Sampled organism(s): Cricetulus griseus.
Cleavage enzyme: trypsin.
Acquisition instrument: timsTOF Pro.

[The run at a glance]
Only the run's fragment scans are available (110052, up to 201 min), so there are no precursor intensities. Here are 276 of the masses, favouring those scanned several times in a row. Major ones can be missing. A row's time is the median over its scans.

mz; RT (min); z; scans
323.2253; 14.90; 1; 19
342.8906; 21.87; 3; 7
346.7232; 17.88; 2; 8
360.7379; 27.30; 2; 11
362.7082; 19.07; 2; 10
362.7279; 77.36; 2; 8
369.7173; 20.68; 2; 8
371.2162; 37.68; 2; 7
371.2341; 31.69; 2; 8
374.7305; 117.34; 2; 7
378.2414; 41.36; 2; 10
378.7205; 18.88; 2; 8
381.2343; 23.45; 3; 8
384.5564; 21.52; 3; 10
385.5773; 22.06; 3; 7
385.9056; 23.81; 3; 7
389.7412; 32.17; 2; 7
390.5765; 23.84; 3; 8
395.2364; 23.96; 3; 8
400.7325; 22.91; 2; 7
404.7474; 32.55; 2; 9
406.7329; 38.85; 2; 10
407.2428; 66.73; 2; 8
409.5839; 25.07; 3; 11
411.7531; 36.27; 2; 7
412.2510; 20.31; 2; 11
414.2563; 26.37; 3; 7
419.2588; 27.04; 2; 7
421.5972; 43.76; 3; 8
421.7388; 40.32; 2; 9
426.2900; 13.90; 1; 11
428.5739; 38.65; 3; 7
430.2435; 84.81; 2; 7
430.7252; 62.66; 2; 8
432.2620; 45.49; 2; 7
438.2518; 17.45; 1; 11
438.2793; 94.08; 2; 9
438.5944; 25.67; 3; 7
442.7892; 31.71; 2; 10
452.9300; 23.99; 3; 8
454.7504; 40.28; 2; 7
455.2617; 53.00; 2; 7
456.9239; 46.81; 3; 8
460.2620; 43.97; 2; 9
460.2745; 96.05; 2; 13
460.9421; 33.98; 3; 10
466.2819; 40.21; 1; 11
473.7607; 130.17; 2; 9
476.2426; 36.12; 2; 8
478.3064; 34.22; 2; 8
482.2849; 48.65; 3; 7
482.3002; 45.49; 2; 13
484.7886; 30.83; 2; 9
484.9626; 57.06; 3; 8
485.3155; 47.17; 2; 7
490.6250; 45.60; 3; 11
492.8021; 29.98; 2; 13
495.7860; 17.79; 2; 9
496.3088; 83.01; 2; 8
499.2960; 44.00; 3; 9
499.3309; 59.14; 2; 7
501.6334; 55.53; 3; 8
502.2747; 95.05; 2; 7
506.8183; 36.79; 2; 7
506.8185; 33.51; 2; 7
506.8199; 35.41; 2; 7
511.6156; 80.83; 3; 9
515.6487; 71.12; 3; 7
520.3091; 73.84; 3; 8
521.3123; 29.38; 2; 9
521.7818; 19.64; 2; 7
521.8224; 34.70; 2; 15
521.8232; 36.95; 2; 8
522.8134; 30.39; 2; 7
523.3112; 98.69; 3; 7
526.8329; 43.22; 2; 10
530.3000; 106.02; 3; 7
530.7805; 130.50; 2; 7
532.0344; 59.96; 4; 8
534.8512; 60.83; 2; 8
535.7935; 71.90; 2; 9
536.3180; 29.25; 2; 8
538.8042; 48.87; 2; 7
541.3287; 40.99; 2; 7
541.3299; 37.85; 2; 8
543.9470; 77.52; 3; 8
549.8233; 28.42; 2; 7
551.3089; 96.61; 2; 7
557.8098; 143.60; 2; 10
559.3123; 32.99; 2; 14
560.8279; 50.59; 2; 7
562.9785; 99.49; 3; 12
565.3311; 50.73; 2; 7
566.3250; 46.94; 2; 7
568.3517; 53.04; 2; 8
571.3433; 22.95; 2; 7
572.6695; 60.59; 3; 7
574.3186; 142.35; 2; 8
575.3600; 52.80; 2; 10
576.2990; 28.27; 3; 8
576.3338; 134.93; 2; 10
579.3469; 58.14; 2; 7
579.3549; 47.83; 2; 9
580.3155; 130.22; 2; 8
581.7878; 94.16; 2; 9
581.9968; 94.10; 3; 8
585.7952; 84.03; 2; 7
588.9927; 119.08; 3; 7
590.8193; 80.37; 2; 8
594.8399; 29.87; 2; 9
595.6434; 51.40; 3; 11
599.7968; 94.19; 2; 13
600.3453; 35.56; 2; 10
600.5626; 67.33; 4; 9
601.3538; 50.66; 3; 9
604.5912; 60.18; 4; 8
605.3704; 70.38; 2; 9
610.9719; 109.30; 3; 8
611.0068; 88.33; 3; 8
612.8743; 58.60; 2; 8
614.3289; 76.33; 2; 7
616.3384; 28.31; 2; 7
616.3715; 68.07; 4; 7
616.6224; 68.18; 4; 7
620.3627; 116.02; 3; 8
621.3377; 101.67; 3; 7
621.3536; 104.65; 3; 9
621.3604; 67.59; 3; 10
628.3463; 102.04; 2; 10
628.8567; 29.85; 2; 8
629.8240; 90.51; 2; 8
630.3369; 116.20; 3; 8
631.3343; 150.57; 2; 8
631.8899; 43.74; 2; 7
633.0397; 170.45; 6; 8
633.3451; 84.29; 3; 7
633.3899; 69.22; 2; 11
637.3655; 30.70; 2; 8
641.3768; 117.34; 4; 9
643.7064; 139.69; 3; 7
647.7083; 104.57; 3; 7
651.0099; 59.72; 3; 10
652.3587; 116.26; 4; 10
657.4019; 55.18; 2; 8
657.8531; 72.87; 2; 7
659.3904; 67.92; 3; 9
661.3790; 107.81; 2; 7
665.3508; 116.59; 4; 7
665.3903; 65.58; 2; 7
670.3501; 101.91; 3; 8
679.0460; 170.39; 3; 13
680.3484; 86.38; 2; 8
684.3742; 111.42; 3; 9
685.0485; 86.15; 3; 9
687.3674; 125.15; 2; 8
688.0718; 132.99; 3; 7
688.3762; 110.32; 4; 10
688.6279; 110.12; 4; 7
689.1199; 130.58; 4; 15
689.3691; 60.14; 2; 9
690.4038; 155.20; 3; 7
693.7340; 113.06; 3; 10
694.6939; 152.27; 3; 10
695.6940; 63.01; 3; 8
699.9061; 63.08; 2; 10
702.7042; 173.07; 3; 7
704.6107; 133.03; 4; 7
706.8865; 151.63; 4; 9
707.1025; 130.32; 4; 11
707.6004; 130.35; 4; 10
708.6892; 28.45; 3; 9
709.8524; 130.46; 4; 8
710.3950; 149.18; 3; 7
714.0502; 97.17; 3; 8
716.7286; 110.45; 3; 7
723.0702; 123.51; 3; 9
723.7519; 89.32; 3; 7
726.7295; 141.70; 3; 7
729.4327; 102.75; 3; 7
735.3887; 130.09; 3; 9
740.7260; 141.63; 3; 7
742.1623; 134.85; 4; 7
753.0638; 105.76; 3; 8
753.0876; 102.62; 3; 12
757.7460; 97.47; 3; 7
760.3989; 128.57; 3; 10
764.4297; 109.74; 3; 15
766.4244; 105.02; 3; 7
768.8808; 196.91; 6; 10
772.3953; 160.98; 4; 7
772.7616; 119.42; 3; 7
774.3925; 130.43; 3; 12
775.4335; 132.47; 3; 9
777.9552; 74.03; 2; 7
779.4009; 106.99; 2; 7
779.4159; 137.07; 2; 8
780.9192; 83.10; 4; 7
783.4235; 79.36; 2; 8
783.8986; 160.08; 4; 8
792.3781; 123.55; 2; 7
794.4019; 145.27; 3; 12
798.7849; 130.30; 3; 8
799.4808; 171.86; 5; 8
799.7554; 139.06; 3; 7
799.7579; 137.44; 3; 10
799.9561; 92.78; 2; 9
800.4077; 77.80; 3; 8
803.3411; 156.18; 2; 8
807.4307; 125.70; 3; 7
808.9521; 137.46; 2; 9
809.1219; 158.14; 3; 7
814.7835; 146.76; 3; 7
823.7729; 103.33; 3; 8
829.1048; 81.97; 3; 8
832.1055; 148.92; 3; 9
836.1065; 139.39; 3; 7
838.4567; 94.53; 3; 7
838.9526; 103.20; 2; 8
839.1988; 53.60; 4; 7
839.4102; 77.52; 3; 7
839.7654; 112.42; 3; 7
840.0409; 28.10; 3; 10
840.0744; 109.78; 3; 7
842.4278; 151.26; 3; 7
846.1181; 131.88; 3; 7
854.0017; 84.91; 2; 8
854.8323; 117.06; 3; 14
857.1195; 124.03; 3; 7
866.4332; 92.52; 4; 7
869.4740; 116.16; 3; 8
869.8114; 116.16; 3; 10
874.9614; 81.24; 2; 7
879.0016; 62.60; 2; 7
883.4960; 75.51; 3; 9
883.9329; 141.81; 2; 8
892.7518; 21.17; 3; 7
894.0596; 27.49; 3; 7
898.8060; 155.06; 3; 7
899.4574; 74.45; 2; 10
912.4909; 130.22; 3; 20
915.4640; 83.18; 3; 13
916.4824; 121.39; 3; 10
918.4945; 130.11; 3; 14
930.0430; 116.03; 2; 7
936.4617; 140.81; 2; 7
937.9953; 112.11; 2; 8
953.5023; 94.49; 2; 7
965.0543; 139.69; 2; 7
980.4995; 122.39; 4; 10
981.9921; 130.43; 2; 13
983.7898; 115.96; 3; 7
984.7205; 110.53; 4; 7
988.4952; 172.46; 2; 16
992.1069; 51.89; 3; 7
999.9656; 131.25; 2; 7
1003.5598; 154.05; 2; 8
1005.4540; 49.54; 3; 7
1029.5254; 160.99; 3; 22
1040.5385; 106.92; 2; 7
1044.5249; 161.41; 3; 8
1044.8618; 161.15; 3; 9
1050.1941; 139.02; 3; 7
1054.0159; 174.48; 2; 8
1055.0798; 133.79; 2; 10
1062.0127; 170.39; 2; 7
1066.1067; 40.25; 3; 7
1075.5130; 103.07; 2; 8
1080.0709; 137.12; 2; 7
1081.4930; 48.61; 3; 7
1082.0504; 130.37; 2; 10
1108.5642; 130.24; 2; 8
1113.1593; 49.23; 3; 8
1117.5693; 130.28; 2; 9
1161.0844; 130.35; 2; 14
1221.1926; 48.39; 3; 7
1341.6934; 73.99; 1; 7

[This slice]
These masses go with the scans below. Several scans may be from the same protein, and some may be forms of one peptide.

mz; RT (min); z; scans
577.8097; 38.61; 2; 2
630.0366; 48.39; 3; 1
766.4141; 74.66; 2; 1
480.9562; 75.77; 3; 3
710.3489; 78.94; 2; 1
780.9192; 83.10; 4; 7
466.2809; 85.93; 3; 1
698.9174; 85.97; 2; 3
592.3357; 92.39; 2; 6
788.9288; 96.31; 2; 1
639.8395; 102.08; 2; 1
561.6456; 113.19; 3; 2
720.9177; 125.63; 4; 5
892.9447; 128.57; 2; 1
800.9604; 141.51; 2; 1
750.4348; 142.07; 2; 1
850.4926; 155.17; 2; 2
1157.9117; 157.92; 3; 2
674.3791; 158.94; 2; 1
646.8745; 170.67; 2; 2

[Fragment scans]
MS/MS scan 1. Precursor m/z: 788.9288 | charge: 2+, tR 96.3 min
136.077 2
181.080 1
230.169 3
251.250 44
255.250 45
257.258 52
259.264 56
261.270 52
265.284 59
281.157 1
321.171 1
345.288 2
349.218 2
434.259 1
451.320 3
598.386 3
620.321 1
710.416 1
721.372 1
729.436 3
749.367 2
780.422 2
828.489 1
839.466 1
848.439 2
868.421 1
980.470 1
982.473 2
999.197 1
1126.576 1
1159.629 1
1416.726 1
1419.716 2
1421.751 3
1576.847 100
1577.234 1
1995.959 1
Identified fragments: 451.320 y1 | 598.386 y2 | 729.436 y3 | 828.489 y4 | 434.259 b1 | 620.321 b3 | 749.367 b4 | 848.439 b5 | 1126.576 y7-NH3 | 721.372 a4 | 780.422 prec-NH3 2+ | 1576.847 prec
Peptide: (+304.21)-EGEEVMFK(+304.21) (90%)
From: Cytoplasmic dynein 1 heavy chain 1 (Dync1h1, A0A8C2QIZ6)

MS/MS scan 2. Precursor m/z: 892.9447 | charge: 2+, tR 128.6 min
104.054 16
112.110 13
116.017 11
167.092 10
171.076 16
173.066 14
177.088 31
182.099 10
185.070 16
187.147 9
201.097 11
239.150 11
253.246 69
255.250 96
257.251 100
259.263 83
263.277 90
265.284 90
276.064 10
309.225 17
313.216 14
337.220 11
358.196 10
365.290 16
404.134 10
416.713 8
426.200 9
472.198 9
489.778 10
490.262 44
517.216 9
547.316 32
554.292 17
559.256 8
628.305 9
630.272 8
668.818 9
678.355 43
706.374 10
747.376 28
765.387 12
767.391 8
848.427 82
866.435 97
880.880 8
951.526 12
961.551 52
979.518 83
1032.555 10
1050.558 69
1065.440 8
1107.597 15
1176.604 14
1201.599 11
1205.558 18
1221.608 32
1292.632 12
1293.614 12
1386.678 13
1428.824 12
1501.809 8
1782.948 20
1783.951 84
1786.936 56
Identified fragments: 177.088 y2 | 547.316 b2 | 678.355 b3 | 765.387 b4 | 866.435 b5 | 979.518 b6 | 1050.558 b7 | 747.376 b4-H2O | 848.427 b5-H2O | 1032.555 b7-H2O | 951.526 a6 | 104.054 immonium M
Peptide: (+304.21)-NQMSTIAGDC(+57.02)LLSA (99%)
From: Cytoplasmic dynein 1 heavy chain 1 (Dync1h1, A0A8C2QIZ6)

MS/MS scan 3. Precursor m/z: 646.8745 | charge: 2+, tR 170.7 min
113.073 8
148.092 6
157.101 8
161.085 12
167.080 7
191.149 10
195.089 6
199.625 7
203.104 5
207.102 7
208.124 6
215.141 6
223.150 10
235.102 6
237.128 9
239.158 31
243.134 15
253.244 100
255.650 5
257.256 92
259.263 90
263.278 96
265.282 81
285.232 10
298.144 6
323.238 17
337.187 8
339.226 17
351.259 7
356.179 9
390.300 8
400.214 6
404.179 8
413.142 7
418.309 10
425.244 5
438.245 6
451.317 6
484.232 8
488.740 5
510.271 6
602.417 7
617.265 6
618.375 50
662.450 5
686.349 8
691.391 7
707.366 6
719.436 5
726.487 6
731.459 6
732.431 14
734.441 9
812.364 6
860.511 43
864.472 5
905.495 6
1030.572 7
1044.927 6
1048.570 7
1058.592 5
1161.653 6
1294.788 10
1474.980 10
Identified fragments: 618.375 b3 | 731.459 b4 | 860.511 b5 | 1048.570 b7 | 1161.653 b8 | 1030.572 b7-H2O | 390.300 a1
Peptide: (+304.21)-IAELEMGLL (55%)
From: Cytoplasmic dynein 1 heavy chain 1 (Dync1h1, A0A8C2QIZ6), if the peptide is right

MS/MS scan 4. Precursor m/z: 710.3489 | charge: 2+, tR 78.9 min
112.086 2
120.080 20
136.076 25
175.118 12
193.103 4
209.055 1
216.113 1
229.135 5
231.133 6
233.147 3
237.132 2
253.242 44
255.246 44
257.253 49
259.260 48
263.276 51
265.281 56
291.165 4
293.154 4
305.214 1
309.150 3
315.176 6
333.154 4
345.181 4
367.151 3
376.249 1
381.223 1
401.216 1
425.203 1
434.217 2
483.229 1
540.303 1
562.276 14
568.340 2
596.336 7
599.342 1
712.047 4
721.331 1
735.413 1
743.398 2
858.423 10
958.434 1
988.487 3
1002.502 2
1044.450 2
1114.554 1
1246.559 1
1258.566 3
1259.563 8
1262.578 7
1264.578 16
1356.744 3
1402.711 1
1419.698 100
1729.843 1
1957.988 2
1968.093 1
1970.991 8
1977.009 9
Identified fragments: 175.118 y1 | 434.217 y3 | 562.276 y4 | 1044.450 y8 | 376.249 b1 | 596.336 b3 | 743.398 b4 | 858.423 b5 | 1114.554 b7 | 568.340 a3 | 1419.698 prec | 112.086 immonium R-NH3 | 120.080 immonium F | 136.076 immonium Y | 305.214 tag ion
Peptide: (+304.21)-AGYFDQQMR (80%)
From: Cytoplasmic dynein 1 heavy chain 1 (Dync1h1, A0A8C2QIZ6), if the peptide is right

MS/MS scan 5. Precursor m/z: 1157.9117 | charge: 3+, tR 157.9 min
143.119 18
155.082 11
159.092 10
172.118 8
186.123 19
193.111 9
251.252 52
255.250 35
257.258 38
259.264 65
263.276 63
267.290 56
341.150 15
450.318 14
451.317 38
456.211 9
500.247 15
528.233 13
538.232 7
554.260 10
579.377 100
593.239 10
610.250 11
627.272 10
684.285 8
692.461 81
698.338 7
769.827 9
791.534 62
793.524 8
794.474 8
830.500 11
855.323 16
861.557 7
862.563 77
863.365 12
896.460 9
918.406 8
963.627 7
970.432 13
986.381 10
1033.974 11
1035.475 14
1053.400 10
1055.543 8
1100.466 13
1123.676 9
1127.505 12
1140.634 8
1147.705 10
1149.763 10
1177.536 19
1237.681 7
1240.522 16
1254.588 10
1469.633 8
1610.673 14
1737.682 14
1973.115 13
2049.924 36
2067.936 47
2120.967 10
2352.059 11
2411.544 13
Identified fragments: 451.317 y1 | 579.377 y2 | 692.461 y3 | 791.534 y4 | 862.563 y5 | 1147.705 y8 | 794.474 y12 2+ | 1237.681 y22 2+
Peptide: (+42.01)-SEPGGGGGGGGGEDGSAGLEVSAVQNVADVAVLQK(+304.21) (60%)
From: Cytoplasmic dynein 1 heavy chain 1 (Dync1h1, A0A8C2QIZ6), if the peptide is right

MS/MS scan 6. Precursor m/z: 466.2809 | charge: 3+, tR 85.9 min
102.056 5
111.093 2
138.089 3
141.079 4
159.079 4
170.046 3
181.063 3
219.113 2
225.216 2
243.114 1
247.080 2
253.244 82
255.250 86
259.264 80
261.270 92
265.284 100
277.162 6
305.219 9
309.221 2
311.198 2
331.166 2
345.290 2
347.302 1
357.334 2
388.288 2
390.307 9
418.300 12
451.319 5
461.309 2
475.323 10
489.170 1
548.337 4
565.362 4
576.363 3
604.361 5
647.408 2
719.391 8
Identified fragments: 451.319 y1 | 565.362 y2 | 418.300 b1 | 475.323 b2 | 604.361 b3 | 719.391 b4 | 548.337 y2-NH3 | 390.307 a1 | 576.363 a3 | 102.056 immonium E
Peptide: (+304.21)-LGEDLNK(+304.21) (90%)
From: Cytoplasmic dynein 1 heavy chain 1 (Dync1h1, A0A8C2QIZ6)

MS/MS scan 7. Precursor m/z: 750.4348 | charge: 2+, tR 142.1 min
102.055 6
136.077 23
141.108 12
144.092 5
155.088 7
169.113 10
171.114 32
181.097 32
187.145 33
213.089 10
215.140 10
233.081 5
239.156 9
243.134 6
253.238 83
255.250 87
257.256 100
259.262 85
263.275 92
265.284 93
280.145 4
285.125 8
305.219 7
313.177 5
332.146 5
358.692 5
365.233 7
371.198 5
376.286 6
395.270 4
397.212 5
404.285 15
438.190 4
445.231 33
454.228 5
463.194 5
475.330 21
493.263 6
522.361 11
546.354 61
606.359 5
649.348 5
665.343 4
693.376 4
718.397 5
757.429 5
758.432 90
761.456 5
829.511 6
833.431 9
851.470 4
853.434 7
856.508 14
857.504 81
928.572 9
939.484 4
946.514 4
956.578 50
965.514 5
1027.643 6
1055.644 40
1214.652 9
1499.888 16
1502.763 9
Identified fragments: 445.231 y4 | 404.285 b1 | 546.354 b3 | 758.432 b5 | 857.504 b6 | 956.578 b7 | 1055.644 b8 | 376.286 a1 | 829.511 a6 | 1027.643 a8
Peptide: (+304.21)-VAAPDVVVPTLD (99%)
From: Cytoplasmic dynein 1 heavy chain 1 (Dync1h1, A0A8C2QIZ6)

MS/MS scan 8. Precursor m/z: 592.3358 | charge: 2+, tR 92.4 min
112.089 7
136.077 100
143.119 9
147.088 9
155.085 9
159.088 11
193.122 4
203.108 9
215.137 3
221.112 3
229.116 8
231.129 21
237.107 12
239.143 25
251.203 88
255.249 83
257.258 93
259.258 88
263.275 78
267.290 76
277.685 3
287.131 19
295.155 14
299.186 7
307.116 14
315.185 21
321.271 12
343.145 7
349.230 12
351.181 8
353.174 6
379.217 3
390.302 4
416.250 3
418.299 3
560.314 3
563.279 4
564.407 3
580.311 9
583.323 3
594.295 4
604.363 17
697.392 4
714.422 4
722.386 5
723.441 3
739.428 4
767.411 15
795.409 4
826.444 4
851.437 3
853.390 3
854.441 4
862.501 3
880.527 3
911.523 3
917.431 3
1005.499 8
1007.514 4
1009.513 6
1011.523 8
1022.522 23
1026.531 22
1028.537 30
Identified fragments: 580.311 y4 | 418.299 b1 | 604.363 b3 | 287.131 y2-NH3 | 563.279 y4-NH3 | 862.501 b5-H2O | 390.302 a1 | 583.323 prec-H2O 2+ | 136.077 immonium Y
Peptide: (+304.21)-LGEYLER (55%)
From: Cytoplasmic dynein 1 heavy chain 1 (Dync1h1, A0A8C2QIZ6), if the peptide is right

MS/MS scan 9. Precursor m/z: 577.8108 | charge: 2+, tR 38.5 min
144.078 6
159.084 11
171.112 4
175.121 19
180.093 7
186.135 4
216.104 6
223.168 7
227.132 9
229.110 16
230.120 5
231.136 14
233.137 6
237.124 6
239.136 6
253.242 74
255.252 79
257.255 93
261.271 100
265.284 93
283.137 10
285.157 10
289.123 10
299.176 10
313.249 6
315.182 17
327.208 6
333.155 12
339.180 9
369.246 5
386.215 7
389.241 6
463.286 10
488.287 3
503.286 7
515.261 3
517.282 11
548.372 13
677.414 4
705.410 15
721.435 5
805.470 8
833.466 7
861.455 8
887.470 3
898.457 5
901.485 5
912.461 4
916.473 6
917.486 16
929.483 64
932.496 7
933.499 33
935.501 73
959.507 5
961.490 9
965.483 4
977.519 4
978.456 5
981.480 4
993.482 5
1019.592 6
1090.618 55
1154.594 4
Identified fragments: 175.121 y1 | 463.286 b2 | 705.410 b4 | 833.466 b5 | 386.215 y3-CH4SO | 515.261 y4-CH4SO | 548.372 a3 | 677.414 a4 | 805.470 a5
Peptide: (+304.21)-SALEQM(+15.99)R (85%)
From: Cytoplasmic dynein 1 heavy chain 1 (Dync1h1, A0A8C2QIZ6)

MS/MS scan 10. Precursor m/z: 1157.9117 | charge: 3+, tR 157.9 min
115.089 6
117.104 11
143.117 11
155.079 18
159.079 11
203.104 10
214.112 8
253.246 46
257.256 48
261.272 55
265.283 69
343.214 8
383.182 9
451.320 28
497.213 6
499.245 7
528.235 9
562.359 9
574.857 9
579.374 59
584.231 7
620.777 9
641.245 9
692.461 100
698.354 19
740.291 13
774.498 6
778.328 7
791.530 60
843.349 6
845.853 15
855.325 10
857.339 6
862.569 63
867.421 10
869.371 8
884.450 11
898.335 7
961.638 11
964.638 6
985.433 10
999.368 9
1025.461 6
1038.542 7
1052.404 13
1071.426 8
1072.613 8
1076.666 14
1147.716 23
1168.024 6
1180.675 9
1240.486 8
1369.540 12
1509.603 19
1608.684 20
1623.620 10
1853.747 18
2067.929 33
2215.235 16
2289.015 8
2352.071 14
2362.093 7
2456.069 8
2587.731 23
Identified fragments: 451.320 y1 | 579.374 y2 | 692.461 y3 | 791.530 y4 | 862.569 y5 | 961.638 y6 | 1076.666 y7 | 1072.613 y18 2+ | 2215.235 y19 | 584.231 b7 | 641.245 b8 | 562.359 y2-NH3 | 774.498 y4-NH3
Peptide: (+42.01)-SEPGGGGGGGGGEDGSAGLEVSAVQNVADVAVLQK(+304.21) (90%)
From: Cytoplasmic dynein 1 heavy chain 1 (Dync1h1, A0A8C2QIZ6)

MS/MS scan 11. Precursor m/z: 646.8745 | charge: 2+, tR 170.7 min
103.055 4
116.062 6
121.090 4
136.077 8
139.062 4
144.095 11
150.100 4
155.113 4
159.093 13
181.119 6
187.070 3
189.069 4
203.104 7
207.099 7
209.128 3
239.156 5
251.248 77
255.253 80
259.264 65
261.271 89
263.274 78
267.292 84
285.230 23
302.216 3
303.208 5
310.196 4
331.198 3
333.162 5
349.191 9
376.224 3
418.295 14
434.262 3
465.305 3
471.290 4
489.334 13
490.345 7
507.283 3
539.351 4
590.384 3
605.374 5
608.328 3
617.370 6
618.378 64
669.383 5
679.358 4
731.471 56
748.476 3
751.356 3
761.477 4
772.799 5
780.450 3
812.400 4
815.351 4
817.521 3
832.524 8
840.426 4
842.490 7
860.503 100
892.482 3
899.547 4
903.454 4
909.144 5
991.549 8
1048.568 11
Identified fragments: 418.295 b1 | 489.334 b2 | 618.378 b3 | 731.471 b4 | 860.503 b5 | 991.549 b6 | 1048.568 b7 | 842.490 b5-H2O | 590.384 a3
Peptide: (+304.21)-IAELEMGLL (98%)
From: Cytoplasmic dynein 1 heavy chain 1 (Dync1h1, A0A8C2QIZ6)

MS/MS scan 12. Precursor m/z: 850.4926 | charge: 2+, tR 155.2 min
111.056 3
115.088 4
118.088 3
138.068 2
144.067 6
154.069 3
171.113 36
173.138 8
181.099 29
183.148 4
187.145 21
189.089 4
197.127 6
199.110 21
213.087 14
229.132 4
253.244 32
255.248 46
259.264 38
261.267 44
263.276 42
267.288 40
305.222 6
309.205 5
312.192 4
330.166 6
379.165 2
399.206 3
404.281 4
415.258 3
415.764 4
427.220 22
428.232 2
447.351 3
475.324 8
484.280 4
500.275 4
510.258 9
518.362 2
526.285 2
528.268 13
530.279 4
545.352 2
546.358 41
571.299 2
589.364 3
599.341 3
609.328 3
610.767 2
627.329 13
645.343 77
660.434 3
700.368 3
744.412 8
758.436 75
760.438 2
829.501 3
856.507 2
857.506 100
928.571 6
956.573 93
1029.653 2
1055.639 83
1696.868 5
Against scan 7, this peptide measures about 200.12 Da heavier. The peaks in common include scan 7's b1, b3, b5, b6, b7 and b8. Moved by the same mass: that scan's y4 to 645.343 (y6 here).
Identified fragments: 118.088 y1 | 645.343 y6 | 744.412 y7 | 404.281 b1 | 475.324 b2 | 546.358 b3 | 758.436 b5 | 857.506 b6 | 956.573 b7 | 1055.639 b8 | 530.279 y5-H2O | 627.329 y6-H2O | 518.362 a3 | 197.127 VP internal | 213.087 PD internal | 312.192 PTL internal | 330.166 TLD internal | 427.220 PTLD internal | 528.268 PTLDT internal
Peptide: (+304.21)-VAAPDVVVPTLDTV (99%)
From: Cytoplasmic dynein 1 heavy chain 1 (Dync1h1, A0A8C2QIZ6)

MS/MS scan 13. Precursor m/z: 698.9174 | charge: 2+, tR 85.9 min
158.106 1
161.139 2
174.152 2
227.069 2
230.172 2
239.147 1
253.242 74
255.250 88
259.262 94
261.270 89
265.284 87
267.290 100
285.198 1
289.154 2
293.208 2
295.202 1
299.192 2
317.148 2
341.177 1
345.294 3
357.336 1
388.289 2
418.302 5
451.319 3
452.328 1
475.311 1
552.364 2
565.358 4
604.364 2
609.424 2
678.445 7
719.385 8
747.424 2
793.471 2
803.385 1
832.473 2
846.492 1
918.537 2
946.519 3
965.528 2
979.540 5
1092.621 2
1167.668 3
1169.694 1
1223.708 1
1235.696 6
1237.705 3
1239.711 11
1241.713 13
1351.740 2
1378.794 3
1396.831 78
Same neutral mass as scan 6, at another charge and at about the same time. Recurring here: that scan's b1, b2, b3, b4, y1 and y2.
Identified fragments: 451.319 y1 | 565.358 y2 | 678.445 y3 | 793.471 y4 | 979.540 y6 | 418.302 b1 | 475.311 b2 | 604.364 b3 | 719.385 b4 | 832.473 b5 | 946.519 b6 | 1396.831 prec
Peptide: (+304.21)-LGEDLNK(+304.21) (90%)
From: Cytoplasmic dynein 1 heavy chain 1 (Dync1h1, A0A8C2QIZ6)

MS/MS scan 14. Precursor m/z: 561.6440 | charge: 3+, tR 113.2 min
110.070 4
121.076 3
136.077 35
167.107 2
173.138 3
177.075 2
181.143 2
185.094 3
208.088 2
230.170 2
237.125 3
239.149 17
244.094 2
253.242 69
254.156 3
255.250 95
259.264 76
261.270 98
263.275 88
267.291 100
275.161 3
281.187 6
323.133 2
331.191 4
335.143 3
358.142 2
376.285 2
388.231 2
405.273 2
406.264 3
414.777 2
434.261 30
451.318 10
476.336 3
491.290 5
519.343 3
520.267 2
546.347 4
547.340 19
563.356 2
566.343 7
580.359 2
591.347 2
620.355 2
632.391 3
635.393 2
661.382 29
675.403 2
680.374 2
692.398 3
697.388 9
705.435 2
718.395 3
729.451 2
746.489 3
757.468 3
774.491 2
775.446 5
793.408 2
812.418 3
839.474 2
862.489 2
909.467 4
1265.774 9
Identified fragments: 451.318 y1 | 566.343 y2 | 697.388 y3 | 812.418 y4 | 909.467 y5 | 434.261 b1 | 547.340 b2 | 661.382 b3 | 275.161 y2-NH3 2+ | 406.264 a1 | 519.343 a2
Peptide: (+304.21)-EINLPDMDK(+304.21) (90%)
From: Cytoplasmic dynein 1 heavy chain 1 (Dync1h1, A0A8C2QIZ6)

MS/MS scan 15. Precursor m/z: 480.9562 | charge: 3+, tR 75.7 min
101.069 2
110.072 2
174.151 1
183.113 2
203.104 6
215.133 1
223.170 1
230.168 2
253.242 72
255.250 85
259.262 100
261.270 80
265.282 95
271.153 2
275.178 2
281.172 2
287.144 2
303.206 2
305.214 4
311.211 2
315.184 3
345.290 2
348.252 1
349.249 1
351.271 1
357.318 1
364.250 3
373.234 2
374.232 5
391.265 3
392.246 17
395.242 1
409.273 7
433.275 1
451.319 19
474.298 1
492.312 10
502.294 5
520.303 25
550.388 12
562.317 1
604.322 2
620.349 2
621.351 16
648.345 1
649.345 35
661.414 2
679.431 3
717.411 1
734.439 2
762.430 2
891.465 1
Identified fragments: 451.319 y1 | 550.388 y2 | 679.431 y3 | 392.246 b1 | 520.303 b2 | 649.345 b3 | 762.430 b4 | 891.465 b5 | 661.414 y3-H2O | 502.294 b2-H2O | 364.250 a1 | 492.312 a2 | 621.351 a3 | 734.439 a4 | 305.214 tag ion
Peptide: (+304.21)-SQELEVK(+304.21) (99%)
From: Cytoplasmic dynein 1 heavy chain 1 (Dync1h1, A0A8C2QIZ6)

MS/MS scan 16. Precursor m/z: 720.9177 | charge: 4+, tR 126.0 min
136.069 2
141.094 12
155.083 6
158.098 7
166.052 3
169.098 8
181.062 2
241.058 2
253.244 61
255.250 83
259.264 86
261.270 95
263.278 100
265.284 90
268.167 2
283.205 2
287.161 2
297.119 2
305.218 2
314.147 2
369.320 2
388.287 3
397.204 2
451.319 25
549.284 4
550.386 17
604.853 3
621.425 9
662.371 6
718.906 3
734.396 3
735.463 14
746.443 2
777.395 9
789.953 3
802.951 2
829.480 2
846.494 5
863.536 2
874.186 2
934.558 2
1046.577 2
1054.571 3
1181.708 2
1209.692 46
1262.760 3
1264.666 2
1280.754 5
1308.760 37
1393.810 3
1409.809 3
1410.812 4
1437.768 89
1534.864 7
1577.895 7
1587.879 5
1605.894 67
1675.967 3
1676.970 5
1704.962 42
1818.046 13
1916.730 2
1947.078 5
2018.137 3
Identified fragments: 451.319 y1 | 550.386 y2 | 621.425 y3 | 735.463 y4 | 863.536 y5 | 934.558 y6 | 549.284 b2 | 662.371 b3 | 777.395 b4 | 1209.692 b5 | 1308.760 b6 | 1534.864 b8 | 1605.894 b9 | 1704.962 b10 | 1818.046 b11 | 1947.078 b12 | 2018.137 b13 | 846.494 y5-NH3 | 1046.577 y7-NH3 | 1587.879 b9-H2O | 1577.895 a9 | 1676.970 a10 | 268.167 PAV internal | 314.147 AQN internal | 397.204 VEPA internal
Peptide: (+304.21)-EDLDK(+304.21)VEPAVIEAQNAVK(+304.21) (99%)
From: Cytoplasmic dynein 1 heavy chain 1 (Dync1h1, A0A8C2QIZ6)

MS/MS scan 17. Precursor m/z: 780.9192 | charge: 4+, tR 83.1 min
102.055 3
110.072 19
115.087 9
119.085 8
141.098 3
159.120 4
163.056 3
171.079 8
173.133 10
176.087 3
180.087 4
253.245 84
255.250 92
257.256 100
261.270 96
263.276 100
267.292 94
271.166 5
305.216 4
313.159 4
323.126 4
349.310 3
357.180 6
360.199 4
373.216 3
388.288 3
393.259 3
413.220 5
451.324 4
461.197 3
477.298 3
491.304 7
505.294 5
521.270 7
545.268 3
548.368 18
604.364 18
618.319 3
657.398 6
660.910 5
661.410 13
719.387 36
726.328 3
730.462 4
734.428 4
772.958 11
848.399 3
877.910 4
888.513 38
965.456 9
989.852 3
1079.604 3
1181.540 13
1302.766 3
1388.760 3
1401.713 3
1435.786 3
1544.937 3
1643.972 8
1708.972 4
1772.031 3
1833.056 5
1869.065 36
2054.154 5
Identified fragments: 451.324 y1 | 548.368 y2 | 734.428 y4 | 888.513 y6 | 660.910 y7 2+ | 772.958 y9 2+ | 1643.972 y10 | 1772.031 y11 | 1869.065 y12 | 505.294 b2 | 604.364 b3 | 719.387 b4 | 965.456 b6 | 1181.540 b8 | 477.298 a2 | 657.398 SHK(+304.21) internal | 102.055 immonium E | 110.072 immonium H | 305.216 tag ion
Peptide: (+304.21)-AEVDMDTDAPQVSHK(+304.21)PGGEPK(+304.21) (99%)
From: Cytoplasmic dynein 1 heavy chain 1 (Dync1h1, A0A8C2QIZ6)

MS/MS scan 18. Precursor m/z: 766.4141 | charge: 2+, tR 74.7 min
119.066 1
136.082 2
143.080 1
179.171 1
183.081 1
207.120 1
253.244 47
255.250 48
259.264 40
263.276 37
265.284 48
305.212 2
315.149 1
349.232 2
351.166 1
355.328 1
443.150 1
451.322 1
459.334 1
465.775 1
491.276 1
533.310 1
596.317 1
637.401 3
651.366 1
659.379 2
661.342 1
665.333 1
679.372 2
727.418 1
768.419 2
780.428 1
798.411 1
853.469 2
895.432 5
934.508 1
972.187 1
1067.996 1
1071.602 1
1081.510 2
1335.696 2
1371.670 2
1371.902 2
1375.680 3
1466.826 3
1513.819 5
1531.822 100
Identified fragments: 451.322 y1 | 637.401 y2 | 853.469 y4 | 491.276 b2 | 895.432 b6 | 1081.510 b7 | 661.342 b4-H2O | 1531.822 prec | 305.212 tag ion
Peptide: (+304.21)-GESTTDWK(+304.21) (55%)
From: Cytoplasmic dynein 1 heavy chain 1 (Dync1h1, A0A8C2QIZ6), if the peptide is right

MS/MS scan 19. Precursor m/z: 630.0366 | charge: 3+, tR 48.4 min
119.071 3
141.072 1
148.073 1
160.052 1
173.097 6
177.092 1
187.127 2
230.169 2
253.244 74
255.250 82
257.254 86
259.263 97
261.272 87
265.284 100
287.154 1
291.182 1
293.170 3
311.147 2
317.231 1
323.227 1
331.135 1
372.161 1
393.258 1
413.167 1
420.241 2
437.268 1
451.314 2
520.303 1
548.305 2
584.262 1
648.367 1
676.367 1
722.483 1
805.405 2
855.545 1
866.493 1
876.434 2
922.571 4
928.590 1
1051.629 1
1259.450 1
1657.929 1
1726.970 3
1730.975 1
Identified fragments: 451.314 y1 | 420.241 b1 | 548.305 b2 | 676.367 b3 | 805.405 b4 | 876.434 b5 | 520.303 a2 | 648.367 a3
Peptide: (+304.21)-DQQEAEK(+304.21)K(+304.21) (90%)
From: Cytoplasmic dynein 1 heavy chain 1 (Dync1h1, A0A8C2QIZ6)

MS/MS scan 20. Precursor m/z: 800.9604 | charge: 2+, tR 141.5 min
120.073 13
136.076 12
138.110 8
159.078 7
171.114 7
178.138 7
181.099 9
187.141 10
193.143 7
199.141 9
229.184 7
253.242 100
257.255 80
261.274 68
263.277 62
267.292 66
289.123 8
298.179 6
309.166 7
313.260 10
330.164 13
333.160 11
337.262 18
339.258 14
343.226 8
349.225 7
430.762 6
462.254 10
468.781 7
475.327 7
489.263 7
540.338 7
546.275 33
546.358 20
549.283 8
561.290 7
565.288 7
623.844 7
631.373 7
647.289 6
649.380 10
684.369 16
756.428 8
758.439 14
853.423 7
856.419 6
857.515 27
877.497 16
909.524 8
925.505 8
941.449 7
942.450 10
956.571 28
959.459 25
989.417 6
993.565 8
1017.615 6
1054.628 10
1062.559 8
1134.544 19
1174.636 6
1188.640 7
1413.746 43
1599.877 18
Against scan 12, this peptide measures about 99.06 Da lighter. Shared peaks include that scan's b2, b3, b5, b6 and b7. Shifted by that mass: that scan's y6 to 546.275 (y5 here).
Identified fragments: 546.275 y5 | 475.327 b2 | 546.358 b3 | 758.439 b5 | 857.515 b6 | 956.571 b7 | 330.164 y3-H2O
Peptide: (+304.21)-VAAPDVVVPTLDT (70%)
From: Cytoplasmic dynein 1 heavy chain 1 (Dync1h1, A0A8C2QIZ6), if the peptide is right

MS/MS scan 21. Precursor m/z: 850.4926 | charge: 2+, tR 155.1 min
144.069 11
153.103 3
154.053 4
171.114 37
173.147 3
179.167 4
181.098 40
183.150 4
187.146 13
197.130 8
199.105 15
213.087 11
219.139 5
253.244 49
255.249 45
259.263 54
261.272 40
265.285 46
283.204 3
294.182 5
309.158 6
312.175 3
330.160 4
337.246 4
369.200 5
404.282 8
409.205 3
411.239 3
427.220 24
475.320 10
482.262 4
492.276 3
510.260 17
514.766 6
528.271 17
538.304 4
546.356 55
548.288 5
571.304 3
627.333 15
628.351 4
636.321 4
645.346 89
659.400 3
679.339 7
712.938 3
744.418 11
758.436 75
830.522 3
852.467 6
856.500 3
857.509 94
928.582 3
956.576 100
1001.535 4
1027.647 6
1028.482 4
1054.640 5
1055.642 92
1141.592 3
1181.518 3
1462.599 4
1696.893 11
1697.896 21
The same precursor as scan 12 and at about the same time. Shared peaks include scan 12's b2, b3, b5, b6, b7, b8, y6 and y7.
Identified fragments: 548.288 y5 | 645.346 y6 | 744.418 y7 | 404.282 b1 | 475.320 b2 | 546.356 b3 | 758.436 b5 | 857.509 b6 | 956.576 b7 | 1055.642 b8 | 627.333 y6-H2O | 928.582 a7 | 1027.647 a8 | 197.130 VP internal | 213.087 PD internal | 427.220 PTLD internal
Peptide: (+304.21)-VAAPDVVVPTLDTV (99%)
From: Cytoplasmic dynein 1 heavy chain 1 (Dync1h1, A0A8C2QIZ6)

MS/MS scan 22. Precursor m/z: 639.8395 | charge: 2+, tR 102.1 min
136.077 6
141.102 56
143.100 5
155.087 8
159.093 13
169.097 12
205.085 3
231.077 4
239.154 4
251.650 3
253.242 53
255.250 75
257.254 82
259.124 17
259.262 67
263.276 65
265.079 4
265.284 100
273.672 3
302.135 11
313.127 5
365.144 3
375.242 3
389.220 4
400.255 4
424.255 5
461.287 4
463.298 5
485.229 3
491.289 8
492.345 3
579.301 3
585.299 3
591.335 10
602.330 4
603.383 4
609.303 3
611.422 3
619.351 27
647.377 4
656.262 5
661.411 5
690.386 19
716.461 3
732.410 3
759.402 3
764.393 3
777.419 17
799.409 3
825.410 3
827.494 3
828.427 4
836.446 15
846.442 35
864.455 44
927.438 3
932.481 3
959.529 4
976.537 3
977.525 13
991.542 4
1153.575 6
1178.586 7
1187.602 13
Identified fragments: 205.085 y2 | 302.135 y3 | 491.289 b1 | 619.351 b2 | 690.386 b3 | 777.419 b4 | 864.455 b5 | 977.525 b6 | 602.330 b2-NH3 | 759.402 b4-H2O | 846.442 b5-H2O | 959.529 b6-H2O | 463.298 a1 | 159.093 immonium W
Peptide: (+304.21)-WQASSLPAD (90%)
From: Cytoplasmic dynein 1 heavy chain 1 (Dync1h1, A0A8C2QIZ6)

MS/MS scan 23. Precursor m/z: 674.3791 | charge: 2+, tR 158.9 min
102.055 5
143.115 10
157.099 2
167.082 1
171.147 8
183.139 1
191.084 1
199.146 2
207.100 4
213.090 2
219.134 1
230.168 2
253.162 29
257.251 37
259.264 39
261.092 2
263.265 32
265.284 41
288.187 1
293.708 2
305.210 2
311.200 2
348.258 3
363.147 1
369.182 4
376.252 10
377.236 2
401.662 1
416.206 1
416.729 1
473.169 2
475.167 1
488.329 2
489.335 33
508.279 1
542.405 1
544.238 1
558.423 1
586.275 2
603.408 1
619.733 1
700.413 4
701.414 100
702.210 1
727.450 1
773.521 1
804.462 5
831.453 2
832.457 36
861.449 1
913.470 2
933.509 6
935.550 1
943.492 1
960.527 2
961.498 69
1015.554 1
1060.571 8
Identified fragments: 376.252 b1 | 489.335 b2 | 701.414 b4 | 832.457 b5 | 961.498 b6 | 1060.571 b7 | 943.492 b6-H2O | 348.258 a1 | 804.462 a5 | 933.509 a6 | 157.099 VG internal | 199.146 VV internal | 261.092 ME internal | 473.169 PDME internal | 102.055 immonium E
Peptide: (+304.21)-ALPDMEVVGL (95%)
From: Cytoplasmic dynein 1 heavy chain 1 (Dync1h1, A0A8C2QIZ6)

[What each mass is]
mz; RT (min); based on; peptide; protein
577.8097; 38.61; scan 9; (+304.21)-SALEQM(+15.99)R; Dync1h1
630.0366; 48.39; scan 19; (+304.21)-DQQEAEK(+304.21)K(+304.21); Dync1h1
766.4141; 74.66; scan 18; (+304.21)-GESTTDWK(+304.21) (uncertain); Dync1h1, if the peptide is right
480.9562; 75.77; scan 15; (+304.21)-SQELEVK(+304.21); Dync1h1
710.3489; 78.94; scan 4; (+304.21)-AGYFDQQMR (uncertain); Dync1h1, if the peptide is right
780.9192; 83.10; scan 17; (+304.21)-AEVDMDTDAPQVSHK(+304.21)PGGEPK(+304.21); Dync1h1
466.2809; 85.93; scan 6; (+304.21)-LGEDLNK(+304.21); Dync1h1
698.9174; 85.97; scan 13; (+304.21)-LGEDLNK(+304.21); Dync1h1
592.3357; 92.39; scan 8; (+304.21)-LGEYLER (uncertain); Dync1h1, if the peptide is right
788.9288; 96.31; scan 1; (+304.21)-EGEEVMFK(+304.21); Dync1h1
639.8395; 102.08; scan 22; (+304.21)-WQASSLPAD; Dync1h1
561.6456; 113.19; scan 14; (+304.21)-EINLPDMDK(+304.21); Dync1h1
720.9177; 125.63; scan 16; (+304.21)-EDLDK(+304.21)VEPAVIEAQNAVK(+304.21); Dync1h1
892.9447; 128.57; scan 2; (+304.21)-NQMSTIAGDC(+57.02)LLSA; Dync1h1
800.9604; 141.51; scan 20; (+304.21)-VAAPDVVVPTLDT (uncertain); Dync1h1, if the peptide is right
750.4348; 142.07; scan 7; (+304.21)-VAAPDVVVPTLD; Dync1h1
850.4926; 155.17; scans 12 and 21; (+304.21)-VAAPDVVVPTLDTV; Dync1h1
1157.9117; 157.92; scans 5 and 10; (+42.01)-SEPGGGGGGGGGEDGSAGLEVSAVQNVADVAVLQK(+304.21); Dync1h1
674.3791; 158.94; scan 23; (+304.21)-ALPDMEVVGL; Dync1h1
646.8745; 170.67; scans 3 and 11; (+304.21)-IAELEMGLL; Dync1h1

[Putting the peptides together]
- Scans 1, 2, 6, 7, 9, 10, 11, 12, 13, 14, 15, 16, 17, 19, 21, 22 and 23: 15 peptides of Cytoplasmic dynein 1 heavy chain 1 (Dync1h1, A0A8C2QIZ6). These scans cover residues 2-36, 64-70, 190-198, 938-958, 1076-1082, 1684-1691, 2566-2579, 2615-2624, 2669-2677, 3230-3236, 3250-3257, 3284-3301, 3502-3515 and 3566-3574 of its 4650 residues. Scans 3, 4, 5, 8, 18 and 20 may belong here too.